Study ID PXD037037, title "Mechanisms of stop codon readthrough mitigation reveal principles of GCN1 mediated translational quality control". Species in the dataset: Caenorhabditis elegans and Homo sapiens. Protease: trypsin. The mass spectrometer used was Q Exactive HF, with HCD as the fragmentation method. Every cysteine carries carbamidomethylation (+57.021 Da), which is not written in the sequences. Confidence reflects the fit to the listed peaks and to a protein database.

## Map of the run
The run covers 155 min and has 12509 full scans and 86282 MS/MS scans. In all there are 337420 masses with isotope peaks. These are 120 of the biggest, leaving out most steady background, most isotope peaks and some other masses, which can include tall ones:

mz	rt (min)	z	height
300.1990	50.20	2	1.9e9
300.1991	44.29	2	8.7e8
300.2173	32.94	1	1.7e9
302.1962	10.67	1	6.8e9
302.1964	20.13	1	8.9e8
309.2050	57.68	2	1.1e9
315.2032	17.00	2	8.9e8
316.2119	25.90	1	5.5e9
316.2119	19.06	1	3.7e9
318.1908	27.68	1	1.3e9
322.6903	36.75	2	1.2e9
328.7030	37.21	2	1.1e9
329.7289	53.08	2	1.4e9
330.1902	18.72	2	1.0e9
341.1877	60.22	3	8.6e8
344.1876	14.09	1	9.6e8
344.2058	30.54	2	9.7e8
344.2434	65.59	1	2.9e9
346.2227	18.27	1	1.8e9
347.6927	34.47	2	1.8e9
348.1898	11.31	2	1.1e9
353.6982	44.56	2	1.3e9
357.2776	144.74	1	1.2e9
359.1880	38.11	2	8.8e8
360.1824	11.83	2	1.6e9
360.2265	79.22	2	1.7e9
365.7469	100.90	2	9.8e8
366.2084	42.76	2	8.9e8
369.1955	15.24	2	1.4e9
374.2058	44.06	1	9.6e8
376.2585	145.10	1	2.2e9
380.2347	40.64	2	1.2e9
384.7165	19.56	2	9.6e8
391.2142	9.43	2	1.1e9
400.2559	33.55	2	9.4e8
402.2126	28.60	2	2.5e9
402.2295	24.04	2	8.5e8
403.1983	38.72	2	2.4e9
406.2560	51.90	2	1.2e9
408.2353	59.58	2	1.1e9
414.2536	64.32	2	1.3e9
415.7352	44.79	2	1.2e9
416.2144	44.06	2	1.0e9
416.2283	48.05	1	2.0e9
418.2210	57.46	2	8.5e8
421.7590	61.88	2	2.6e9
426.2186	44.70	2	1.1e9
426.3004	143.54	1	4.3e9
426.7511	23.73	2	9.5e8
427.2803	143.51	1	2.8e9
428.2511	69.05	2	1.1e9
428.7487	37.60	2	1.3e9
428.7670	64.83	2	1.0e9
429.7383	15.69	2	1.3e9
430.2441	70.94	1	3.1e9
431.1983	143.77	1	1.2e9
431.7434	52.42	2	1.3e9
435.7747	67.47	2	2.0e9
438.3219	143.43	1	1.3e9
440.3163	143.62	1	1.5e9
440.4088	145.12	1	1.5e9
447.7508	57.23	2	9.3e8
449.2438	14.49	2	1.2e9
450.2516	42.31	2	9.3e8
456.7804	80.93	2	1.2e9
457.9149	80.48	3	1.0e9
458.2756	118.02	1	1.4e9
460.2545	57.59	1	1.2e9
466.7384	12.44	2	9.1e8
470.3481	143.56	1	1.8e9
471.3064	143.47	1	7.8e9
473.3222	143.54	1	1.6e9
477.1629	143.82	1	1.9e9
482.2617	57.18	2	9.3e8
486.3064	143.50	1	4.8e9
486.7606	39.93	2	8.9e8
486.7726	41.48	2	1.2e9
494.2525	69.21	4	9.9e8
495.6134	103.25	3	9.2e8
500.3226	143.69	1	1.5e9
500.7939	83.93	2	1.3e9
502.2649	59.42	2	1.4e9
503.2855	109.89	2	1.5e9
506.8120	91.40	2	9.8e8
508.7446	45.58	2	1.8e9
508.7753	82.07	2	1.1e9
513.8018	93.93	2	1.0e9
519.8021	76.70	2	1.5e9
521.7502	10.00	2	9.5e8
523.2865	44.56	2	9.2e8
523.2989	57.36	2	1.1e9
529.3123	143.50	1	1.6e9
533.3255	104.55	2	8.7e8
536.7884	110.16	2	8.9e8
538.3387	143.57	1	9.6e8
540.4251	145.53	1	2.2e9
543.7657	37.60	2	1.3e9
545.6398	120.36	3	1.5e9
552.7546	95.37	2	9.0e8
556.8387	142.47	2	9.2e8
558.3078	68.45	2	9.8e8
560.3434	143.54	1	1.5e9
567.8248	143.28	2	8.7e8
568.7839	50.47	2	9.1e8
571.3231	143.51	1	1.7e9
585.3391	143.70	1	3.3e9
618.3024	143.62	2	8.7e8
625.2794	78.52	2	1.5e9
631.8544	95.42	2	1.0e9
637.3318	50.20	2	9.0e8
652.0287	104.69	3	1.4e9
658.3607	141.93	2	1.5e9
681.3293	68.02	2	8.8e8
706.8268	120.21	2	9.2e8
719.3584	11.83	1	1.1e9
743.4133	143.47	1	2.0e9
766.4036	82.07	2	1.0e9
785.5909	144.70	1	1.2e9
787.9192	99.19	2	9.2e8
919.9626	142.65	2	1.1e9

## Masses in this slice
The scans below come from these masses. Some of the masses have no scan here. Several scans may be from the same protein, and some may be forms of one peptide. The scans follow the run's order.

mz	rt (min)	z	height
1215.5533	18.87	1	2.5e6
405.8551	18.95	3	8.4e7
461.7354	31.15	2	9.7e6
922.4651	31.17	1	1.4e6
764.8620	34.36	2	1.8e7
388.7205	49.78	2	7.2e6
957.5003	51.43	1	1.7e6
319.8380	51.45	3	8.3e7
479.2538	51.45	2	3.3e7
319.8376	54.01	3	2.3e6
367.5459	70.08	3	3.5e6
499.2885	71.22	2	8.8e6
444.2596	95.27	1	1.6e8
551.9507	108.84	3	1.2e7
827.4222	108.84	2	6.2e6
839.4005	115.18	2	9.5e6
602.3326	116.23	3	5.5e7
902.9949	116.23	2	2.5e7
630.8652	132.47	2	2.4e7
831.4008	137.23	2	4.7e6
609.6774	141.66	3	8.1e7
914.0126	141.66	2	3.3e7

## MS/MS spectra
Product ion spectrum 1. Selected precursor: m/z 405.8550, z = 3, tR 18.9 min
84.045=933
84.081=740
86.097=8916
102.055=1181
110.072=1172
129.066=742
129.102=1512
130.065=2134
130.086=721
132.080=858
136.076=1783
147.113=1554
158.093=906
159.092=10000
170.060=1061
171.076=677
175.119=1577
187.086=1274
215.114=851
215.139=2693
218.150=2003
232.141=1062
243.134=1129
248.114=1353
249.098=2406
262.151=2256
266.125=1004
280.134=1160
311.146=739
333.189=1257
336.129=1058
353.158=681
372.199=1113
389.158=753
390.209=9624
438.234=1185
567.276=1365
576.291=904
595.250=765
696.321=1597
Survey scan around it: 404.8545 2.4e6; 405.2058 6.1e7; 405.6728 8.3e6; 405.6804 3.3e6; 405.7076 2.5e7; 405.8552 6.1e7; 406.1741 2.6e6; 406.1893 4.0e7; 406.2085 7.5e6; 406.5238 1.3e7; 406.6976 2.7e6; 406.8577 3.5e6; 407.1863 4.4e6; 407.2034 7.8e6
Rank 1: QHSAESWGTGR
Match confidence: 0.99
Not ruled out: none
From: Large ribosomal subunit protein uL4 (rpl-4, O02056)
Peak labels:
84.045 → immonium E-H2O
102.055 → immonium E
110.072 → immonium H
158.093 → y1-NH3
159.092 → immonium W
175.119 → y1
215.114 → y2-NH3
232.141 → y2
248.114 → b2-H2O
249.098 → b2-NH3
266.125 → b2
280.134 → y5-NH3²⁺
333.189 → y3
336.129 → b3-NH3
353.158 → b3
372.199 → y4-H2O
390.209 → y4
576.291 → y5

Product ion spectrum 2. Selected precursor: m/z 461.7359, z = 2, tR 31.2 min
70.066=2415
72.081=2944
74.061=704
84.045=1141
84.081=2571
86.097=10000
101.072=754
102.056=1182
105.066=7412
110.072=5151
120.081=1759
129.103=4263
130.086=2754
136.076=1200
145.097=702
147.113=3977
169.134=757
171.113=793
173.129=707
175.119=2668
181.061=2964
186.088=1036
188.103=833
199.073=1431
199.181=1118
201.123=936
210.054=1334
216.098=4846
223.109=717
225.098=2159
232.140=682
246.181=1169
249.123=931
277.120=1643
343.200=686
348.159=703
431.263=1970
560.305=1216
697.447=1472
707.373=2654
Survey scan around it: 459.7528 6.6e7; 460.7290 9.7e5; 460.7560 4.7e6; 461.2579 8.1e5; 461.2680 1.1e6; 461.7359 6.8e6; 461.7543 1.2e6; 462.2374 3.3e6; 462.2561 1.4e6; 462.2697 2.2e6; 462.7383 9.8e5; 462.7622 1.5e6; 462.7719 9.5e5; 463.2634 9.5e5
Rank 1: SQFEANVK
Match confidence: 0.99
Not ruled out: none
From: Protein containing ALS2cr12 (ALS2CR12) signature (pals-6, O45258)
Peak labels:
72.081 → immonium V
84.045 → immonium E-H2O
84.081 → immonium K-NH3
101.072 → immonium Q
102.056 → immonium E
120.081 → immonium F
129.103 → y1-H2O
130.086 → y1-NH3
147.113 → y1
188.103 → a2
199.073 → b2-NH3
216.098 → b2
246.181 → y2
343.200 → y3-NH3
348.159 → internal-FEA
431.263 → y4
560.305 → y5
707.373 → y6

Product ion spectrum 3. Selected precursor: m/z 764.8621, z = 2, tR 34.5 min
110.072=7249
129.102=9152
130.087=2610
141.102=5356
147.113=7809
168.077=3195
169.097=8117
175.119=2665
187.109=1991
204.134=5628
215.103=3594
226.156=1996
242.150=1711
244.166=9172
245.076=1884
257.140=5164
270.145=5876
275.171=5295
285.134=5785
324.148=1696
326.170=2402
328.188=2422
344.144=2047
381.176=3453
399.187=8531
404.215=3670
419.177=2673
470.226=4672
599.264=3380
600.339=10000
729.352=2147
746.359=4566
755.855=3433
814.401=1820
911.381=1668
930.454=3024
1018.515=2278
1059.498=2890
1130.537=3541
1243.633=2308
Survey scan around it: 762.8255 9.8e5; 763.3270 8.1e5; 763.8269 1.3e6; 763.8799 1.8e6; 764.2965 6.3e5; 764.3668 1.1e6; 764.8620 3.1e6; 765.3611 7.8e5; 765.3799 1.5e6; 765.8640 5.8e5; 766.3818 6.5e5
Rank 1: no confident match

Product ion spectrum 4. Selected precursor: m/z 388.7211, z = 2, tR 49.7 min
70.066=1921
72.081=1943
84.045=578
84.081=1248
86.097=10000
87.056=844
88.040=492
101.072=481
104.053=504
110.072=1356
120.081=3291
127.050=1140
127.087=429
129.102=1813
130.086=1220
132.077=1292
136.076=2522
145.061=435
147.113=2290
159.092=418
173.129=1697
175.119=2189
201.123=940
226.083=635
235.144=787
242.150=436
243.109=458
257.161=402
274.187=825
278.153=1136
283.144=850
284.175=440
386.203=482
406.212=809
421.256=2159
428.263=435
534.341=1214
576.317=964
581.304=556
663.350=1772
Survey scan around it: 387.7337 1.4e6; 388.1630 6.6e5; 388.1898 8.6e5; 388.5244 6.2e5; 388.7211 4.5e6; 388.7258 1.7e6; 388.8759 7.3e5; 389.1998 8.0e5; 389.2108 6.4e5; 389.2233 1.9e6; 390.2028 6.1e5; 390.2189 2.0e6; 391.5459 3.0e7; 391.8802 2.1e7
Rank 1: LSGLGAMK
Match confidence: 0.99
Not ruled out: none
From: Solute carrier family 12 member 9 (CELE_T04B8.5, O44846)
Peak labels:
84.081 → immonium K-NH3
86.097 → immonium L/I
104.053 → immonium M
129.102 → y1-H2O
130.086 → y1-NH3
147.113 → y1
173.129 → a2
201.123 → b2
242.150 → internal-LGA
278.153 → y2
406.212 → y4
576.317 → y6
663.350 → y7

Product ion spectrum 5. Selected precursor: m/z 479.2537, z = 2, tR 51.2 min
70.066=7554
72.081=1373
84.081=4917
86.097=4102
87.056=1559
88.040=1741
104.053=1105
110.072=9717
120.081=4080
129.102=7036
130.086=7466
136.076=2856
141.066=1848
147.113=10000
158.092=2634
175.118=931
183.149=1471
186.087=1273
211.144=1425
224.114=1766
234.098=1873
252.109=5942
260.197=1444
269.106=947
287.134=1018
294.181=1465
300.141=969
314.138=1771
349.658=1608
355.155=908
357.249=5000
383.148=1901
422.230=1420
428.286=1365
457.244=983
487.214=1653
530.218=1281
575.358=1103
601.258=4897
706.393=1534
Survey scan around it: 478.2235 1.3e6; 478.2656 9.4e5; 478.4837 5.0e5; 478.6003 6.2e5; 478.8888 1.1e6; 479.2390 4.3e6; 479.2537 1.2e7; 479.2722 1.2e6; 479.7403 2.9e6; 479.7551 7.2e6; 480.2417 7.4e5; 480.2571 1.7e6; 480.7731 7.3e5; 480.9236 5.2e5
Rank 1: GGHMFAPLK
Match confidence: 0.99
Not ruled out: none
From: Large ribosomal subunit protein uL4 (rpl-4, O02056)
Peak labels:
70.066 → immonium P
84.081 → immonium K-NH3
86.097 → immonium L/I
87.056 → a2
104.053 → immonium M
110.072 → immonium H
120.081 → immonium F
129.102 → y1-H2O
130.086 → y1-NH3
147.113 → y1
183.149 → internal-PL-CO
211.144 → internal-PL
224.114 → a3
234.098 → b3-H2O
252.109 → b3
260.197 → y2
269.106 → internal-HM
349.658 → b7²⁺
355.155 → a4
357.249 → y3
383.148 → b4
422.230 → y7²⁺
428.286 → y4
487.214 → internal-HMFA
530.218 → b5
575.358 → y5
601.258 → b6
706.393 → y6

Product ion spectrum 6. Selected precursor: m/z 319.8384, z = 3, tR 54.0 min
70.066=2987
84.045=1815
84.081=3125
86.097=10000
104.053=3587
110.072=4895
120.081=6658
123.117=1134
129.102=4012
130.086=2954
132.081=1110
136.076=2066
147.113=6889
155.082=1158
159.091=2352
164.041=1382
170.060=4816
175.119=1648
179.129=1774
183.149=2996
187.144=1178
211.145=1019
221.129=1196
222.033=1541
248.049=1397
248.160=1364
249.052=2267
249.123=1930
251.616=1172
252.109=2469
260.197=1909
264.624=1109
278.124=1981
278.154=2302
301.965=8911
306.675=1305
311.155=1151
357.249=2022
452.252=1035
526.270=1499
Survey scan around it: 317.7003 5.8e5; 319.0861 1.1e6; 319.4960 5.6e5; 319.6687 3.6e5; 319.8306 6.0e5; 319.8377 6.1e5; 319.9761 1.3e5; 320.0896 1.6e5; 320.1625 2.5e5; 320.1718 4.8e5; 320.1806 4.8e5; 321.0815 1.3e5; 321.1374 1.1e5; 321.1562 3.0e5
Same neutral mass as scan 5, in a different charge state, but 3 min later. Shared peaks include that scan's b3, y1, y2 and y3.
Rank 1: GGHMFAPLK
Match confidence: 0.95
Not ruled out: none
From: Large ribosomal subunit protein uL4 (rpl-4, O02056)
Peak labels:
70.066 → immonium P
84.081 → immonium K-NH3
86.097 → immonium L/I
104.053 → immonium M
110.072 → immonium H
120.081 → immonium F
129.102 → y1-H2O
130.086 → y1-NH3
147.113 → y1
179.129 → y3²⁺
183.149 → internal-PL-CO
211.145 → internal-PL
252.109 → b3
260.197 → y2
357.249 → y3

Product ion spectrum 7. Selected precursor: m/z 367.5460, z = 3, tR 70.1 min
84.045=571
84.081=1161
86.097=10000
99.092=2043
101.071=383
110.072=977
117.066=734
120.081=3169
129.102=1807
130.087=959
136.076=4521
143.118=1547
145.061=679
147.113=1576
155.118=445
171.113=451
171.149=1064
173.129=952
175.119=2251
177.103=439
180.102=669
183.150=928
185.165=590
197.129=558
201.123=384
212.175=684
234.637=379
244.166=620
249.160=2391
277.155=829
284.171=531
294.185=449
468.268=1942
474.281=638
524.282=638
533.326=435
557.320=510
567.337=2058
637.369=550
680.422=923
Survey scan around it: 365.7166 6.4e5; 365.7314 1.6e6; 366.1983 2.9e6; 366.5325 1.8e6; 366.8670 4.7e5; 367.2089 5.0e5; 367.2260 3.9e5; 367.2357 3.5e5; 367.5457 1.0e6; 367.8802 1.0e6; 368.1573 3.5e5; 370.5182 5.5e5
Rank 1: SGLYLVGHVR
Match confidence: 0.99
Not ruled out: none
From: Solute carrier family 12 member 9 (CELE_T04B8.5, O44846)
Peak labels:
86.097 → immonium L/I
110.072 → immonium H
117.066 → a2
136.076 → immonium Y
143.118 → internal-GL-CO
145.061 → b2
171.113 → internal-GL
175.119 → y1
234.637 → y4²⁺
249.160 → internal-LY-CO
277.155 → internal-LY
284.171 → y5²⁺
468.268 → y4
567.337 → y5
680.422 → y6

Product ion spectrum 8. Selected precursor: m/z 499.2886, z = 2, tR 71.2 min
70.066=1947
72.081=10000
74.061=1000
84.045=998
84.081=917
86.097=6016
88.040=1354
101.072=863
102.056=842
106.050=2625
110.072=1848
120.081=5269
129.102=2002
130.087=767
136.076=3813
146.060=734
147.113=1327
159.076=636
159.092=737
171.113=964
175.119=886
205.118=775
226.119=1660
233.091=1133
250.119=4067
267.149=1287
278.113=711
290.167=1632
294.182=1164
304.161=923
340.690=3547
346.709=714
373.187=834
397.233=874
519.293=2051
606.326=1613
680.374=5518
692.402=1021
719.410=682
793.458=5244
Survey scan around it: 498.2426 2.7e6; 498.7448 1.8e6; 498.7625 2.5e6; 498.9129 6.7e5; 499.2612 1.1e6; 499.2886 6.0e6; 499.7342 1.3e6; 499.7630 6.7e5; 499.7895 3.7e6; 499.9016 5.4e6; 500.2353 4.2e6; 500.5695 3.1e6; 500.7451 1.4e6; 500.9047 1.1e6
Rank 1: TPIRPDLVS
Match confidence: 0.30
Not ruled out: anything else, 0.70
From: Large ribosomal subunit protein uL4 (rpl-4, O02056), if the peptide is right
Peak labels:
70.066 → immonium P
72.081 → immonium V
74.061 → a1
86.097 → immonium L/I
88.040 → y1-H2O
106.050 → y1
171.113 → a2
205.118 → y2
294.182 → b3-H2O
340.690 → b6²⁺
397.233 → b7²⁺
680.374 → b6
793.458 → b7

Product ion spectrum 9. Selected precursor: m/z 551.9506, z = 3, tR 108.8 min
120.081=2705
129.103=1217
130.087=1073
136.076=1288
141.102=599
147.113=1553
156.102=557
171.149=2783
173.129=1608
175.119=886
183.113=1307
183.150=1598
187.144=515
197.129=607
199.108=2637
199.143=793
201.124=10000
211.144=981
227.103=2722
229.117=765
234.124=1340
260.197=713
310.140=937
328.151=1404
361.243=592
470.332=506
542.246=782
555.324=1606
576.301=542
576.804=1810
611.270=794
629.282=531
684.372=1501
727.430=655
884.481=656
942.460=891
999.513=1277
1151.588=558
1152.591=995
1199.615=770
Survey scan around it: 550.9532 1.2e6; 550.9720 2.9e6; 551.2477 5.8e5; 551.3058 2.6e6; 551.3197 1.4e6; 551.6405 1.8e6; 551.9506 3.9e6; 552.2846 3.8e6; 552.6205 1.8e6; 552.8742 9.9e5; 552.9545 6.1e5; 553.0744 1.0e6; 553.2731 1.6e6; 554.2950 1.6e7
Rank 1: DLPETVDSLEGHTLK
Match confidence: 0.99
Not ruled out: none
From: Protein containing ALS2cr12 (ALS2CR12) signature (pals-6, O45258)
Peak labels:
129.103 → y1-H2O
130.087 → y1-NH3
147.113 → y1
201.124 → a2
229.117 → b2
260.197 → y2
310.140 → internal-PET-H2O
328.151 → internal-PET
361.243 → y3
542.246 → internal-PETVD
555.324 → y5
684.372 → y6
884.481 → y8
999.513 → y9
1199.615 → y11

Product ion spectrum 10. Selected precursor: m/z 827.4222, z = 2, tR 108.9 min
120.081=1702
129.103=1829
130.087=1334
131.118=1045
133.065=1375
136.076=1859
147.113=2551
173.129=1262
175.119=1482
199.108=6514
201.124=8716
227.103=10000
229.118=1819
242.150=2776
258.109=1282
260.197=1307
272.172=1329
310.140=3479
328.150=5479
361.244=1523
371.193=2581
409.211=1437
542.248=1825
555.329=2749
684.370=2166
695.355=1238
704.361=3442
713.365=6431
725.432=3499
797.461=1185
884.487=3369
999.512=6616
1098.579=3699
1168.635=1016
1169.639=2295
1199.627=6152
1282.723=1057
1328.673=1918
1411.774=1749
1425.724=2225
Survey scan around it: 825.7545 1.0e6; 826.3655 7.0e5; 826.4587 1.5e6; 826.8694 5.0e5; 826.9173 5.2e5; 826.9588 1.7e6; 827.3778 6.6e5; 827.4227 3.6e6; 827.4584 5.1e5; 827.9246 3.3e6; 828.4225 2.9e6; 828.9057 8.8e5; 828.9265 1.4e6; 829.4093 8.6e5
The same neutral mass as scan 9, in a different charge state and at about the same time. The peaks in common include that scan's y1, y2, y3, y5, y6, y8, y9 and y11.
Rank 1: DLPETVDSLEGHTLK
Match confidence: 0.99
Not ruled out: none
From: Protein containing ALS2cr12 (ALS2CR12) signature (pals-6, O45258)
Peak labels:
129.103 → y1-H2O
130.087 → y1-NH3
147.113 → y1
199.108 → internal-PE-CO
201.124 → a2
227.103 → internal-PE
229.118 → b2
260.197 → y2
310.140 → internal-PET-H2O
328.150 → internal-PET
361.244 → y3
542.248 → internal-PETVD
555.329 → y5
684.370 → y6
704.361 → y13-H2O²⁺
713.365 → y13²⁺
797.461 → y7
884.487 → y8
999.512 → y9
1098.579 → y10
1199.627 → y11
1328.673 → y12
1425.724 → y13

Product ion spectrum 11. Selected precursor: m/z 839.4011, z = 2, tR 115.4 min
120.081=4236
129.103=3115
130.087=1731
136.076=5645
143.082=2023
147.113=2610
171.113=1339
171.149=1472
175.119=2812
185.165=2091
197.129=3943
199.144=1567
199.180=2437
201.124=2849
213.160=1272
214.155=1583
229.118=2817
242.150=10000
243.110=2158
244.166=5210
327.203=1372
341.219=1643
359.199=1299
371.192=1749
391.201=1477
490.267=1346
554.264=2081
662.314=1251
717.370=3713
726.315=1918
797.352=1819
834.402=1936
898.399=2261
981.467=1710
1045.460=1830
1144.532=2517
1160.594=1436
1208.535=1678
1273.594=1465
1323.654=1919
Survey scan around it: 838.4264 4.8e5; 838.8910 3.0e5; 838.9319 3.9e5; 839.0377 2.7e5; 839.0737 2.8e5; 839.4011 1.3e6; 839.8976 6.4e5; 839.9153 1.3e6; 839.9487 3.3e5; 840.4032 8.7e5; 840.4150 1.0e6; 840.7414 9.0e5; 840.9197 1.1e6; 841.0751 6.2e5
Rank 1: AAVVEYFTAGDYM(ox)PK
Match confidence: 0.99
Not ruled out: none
From: Solute carrier family 12 member 9 (CELE_T04B8.5, O44846)
Peak labels:
120.081 → immonium F
129.103 → y1-H2O
130.087 → y1-NH3
136.076 → immonium Y
143.082 → b2
147.113 → y1
171.113 → internal-AV
171.149 → internal-VV-CO
199.144 → internal-VV
201.124 → internal-VE-CO
214.155 → a3
229.118 → internal-VE
242.150 → b3
244.166 → y2
327.203 → y3-CH4SO
341.219 → b4
391.201 → y3
490.267 → y4-CH4SO
554.264 → y4
662.314 → y6-CH4SO
726.315 → y6
797.352 → y7
834.402 → y8-CH4SO
898.399 → y8
981.467 → y9-CH4SO
1045.460 → y9
1144.532 → y10-CH4SO
1208.535 → y10

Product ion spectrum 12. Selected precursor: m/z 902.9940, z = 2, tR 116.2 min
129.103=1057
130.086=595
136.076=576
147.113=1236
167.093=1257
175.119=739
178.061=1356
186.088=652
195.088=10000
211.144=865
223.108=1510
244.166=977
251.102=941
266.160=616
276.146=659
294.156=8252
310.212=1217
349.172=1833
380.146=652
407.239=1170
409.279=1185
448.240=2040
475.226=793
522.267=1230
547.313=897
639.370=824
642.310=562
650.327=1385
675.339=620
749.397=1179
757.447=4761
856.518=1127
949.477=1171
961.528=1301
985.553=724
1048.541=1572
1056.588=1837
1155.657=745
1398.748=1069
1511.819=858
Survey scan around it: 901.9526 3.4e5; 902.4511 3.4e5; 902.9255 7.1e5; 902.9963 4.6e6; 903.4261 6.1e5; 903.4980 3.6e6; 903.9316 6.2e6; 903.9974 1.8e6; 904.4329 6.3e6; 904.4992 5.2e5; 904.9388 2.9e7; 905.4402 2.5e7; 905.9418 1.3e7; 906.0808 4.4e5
Rank 1: GHVIDQVAEVPLVVSDK
Match confidence: 0.99
Not ruled out: none
From: Large ribosomal subunit protein uL4 (rpl-4, O02056)
Peak labels:
129.103 → y1-H2O
130.086 → y1-NH3
147.113 → y1
167.093 → a2
195.088 → b2
211.144 → internal-PL
266.160 → a3
276.146 → b3-H2O
294.156 → b3
310.212 → internal-VPL
349.172 → y3
407.239 → b4
409.279 → internal-VPLV
448.240 → y4
522.267 → b5
547.313 → y5
650.327 → b6
749.397 → b7
757.447 → y7
856.518 → y8
949.477 → b9
985.553 → y9
1048.541 → b10
1056.588 → y10
1155.657 → y11
1398.748 → y13
1511.819 → y14

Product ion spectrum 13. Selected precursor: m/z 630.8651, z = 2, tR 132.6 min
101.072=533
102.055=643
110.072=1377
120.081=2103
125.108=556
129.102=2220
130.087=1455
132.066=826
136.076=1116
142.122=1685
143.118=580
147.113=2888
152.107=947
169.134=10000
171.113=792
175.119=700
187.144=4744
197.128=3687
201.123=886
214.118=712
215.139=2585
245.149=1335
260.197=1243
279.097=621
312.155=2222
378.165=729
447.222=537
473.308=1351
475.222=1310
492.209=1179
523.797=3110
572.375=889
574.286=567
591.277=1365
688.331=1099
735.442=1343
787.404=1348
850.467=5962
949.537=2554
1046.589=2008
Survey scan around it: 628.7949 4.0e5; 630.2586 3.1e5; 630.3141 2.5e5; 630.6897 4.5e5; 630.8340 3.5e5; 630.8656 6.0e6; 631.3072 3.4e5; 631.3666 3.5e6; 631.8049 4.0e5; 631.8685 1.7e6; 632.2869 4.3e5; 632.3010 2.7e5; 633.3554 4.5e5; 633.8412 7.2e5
Rank 1: LTPVDYVNVLK
Match confidence: 0.99
Not ruled out: none
From: Solute carrier family 12 member 9 (CELE_T04B8.5, O44846)
Peak labels:
129.102 → y1-H2O
130.087 → y1-NH3
136.076 → immonium Y
147.113 → y1
187.144 → a2
197.128 → b2-H2O
214.118 → internal-VN
215.139 → b2
260.197 → y2
279.097 → internal-DY
312.155 → internal-PVD
378.165 → internal-VDY
473.308 → y4
475.222 → internal-PVDY
492.209 → internal-DYVN
523.797 → y9²⁺
572.375 → y5
574.286 → internal-PVDYV
688.331 → internal-PVDYVN
735.442 → y6
850.467 → y7
949.537 → y8
1046.589 → y9

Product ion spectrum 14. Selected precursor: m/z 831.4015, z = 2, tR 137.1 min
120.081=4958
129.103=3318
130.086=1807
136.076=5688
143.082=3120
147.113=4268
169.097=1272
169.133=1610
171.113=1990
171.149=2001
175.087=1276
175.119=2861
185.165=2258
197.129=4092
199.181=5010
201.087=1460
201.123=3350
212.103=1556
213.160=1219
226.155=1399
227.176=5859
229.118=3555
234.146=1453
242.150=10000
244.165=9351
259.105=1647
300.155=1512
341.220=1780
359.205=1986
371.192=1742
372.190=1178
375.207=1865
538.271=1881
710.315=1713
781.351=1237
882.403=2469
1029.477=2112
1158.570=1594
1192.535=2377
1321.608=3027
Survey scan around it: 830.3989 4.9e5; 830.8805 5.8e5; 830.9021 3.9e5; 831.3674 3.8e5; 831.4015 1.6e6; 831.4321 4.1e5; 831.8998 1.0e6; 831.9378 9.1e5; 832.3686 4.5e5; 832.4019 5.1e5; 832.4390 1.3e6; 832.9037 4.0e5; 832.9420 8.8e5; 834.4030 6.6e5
Against scan 11, the neutral mass is about 16.00 Da lighter. Shared peaks include scan 11's b2, b3, b4, y1 and y2. Shifted by that mass: scan 11's y3 to 375.207, y4 to 538.271, y6 to 710.315, y7 to 781.351, y8 to 882.403.
Rank 1: AAVVEYFTAGDYMPK
Match confidence: 0.99
Not ruled out: none
From: Solute carrier family 12 member 9 (CELE_T04B8.5, O44846)
Peak labels:
120.081 → immonium F
129.103 → y1-H2O
130.086 → y1-NH3
136.076 → immonium Y
143.082 → b2
147.113 → y1
171.113 → internal-AV
201.123 → internal-VE-CO
226.155 → y2-H2O
229.118 → internal-VE
242.150 → b3
244.165 → y2
341.220 → b4
375.207 → y3
538.271 → y4
710.315 → y6
781.351 → y7
882.403 → y8
1029.477 → y9
1192.535 → y10

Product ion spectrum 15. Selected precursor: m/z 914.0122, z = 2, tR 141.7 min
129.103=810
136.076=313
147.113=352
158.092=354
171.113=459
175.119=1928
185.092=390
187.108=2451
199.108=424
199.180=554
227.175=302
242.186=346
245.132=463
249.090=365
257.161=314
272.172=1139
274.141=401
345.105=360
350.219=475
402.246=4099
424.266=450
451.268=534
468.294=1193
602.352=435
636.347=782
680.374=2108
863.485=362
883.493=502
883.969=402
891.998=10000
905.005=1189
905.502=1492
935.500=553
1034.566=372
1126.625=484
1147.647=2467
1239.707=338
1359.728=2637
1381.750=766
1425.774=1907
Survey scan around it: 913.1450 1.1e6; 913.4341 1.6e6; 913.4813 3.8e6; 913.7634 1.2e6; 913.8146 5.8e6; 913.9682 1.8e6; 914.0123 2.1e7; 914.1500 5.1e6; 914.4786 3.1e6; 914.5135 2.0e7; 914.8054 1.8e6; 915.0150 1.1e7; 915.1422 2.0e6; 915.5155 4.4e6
Rank 1: TPIRPDLVSFIADQVR
Match confidence: 0.99
Not ruled out: none
From: Large ribosomal subunit protein uL4 (rpl-4, O02056)
Peak labels:
158.092 → y1-NH3
171.113 → a2
175.119 → y1
187.108 → internal-VS
199.108 → b2
257.161 → y2-NH3
402.246 → y3
451.268 → b4-NH3
468.294 → b4
680.374 → b6
863.485 → y15²⁺
905.005 → precursor-H2O²⁺
905.502 → precursor-NH3²⁺
935.500 → y8
1034.566 → y9
1126.625 → b10
1147.647 → y10
1239.707 → b11
1359.728 → y12
1425.774 → b13

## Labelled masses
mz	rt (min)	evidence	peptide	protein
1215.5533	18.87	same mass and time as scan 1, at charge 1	QHSAESWGTGR	rpl-4
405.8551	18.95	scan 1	QHSAESWGTGR	rpl-4
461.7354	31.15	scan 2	SQFEANVK	pals-6
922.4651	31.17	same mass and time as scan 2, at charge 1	SQFEANVK	pals-6
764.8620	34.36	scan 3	unlabelled	-
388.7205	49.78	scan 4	LSGLGAMK	Solute carrier family 12 member 9 (O44846)
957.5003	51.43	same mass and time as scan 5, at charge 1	GGHMFAPLK	rpl-4
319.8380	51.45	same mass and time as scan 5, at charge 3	GGHMFAPLK	rpl-4
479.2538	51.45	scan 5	GGHMFAPLK	rpl-4
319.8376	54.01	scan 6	GGHMFAPLK	rpl-4
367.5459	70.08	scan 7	SGLYLVGHVR	Solute carrier family 12 member 9 (O44846)
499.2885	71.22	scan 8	TPIRPDLVS (only a guess)	rpl-4, if the peptide is right
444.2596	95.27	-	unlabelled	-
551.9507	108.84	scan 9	DLPETVDSLEGHTLK	pals-6
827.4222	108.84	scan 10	DLPETVDSLEGHTLK	pals-6
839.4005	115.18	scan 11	AAVVEYFTAGDYM(ox)PK	Solute carrier family 12 member 9 (O44846)
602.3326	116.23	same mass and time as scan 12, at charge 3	GHVIDQVAEVPLVVSDK	rpl-4
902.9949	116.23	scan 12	GHVIDQVAEVPLVVSDK	rpl-4
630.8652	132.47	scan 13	LTPVDYVNVLK	Solute carrier family 12 member 9 (O44846)
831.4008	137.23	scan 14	AAVVEYFTAGDYMPK	Solute carrier family 12 member 9 (O44846)
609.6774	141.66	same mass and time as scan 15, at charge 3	TPIRPDLVSFIADQVR	rpl-4
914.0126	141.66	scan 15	TPIRPDLVSFIADQVR	rpl-4

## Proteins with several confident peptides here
- Scans 1, 5, 6, 12 and 15: 4 peptides of Large ribosomal subunit protein uL4 (rpl-4, O02056). These scans cover residues 29-44, 60-70, 97-105 and 140-156 of its 345 residues. Scan 8 may belong here too.
- Scans 2, 9 and 10: 2 peptides of Protein containing ALS2cr12 (ALS2CR12) signature (pals-6, O45258). These scans cover residues 93-100 and 250-264 of its 409 residues.
- Scans 4, 7, 11, 13 and 14: 4 peptides of Solute carrier family 12 member 9 (CELE_T04B8.5, O44846). These scans cover residues 610-619, 670-677, 712-726 and 735-745 of its 952 residues.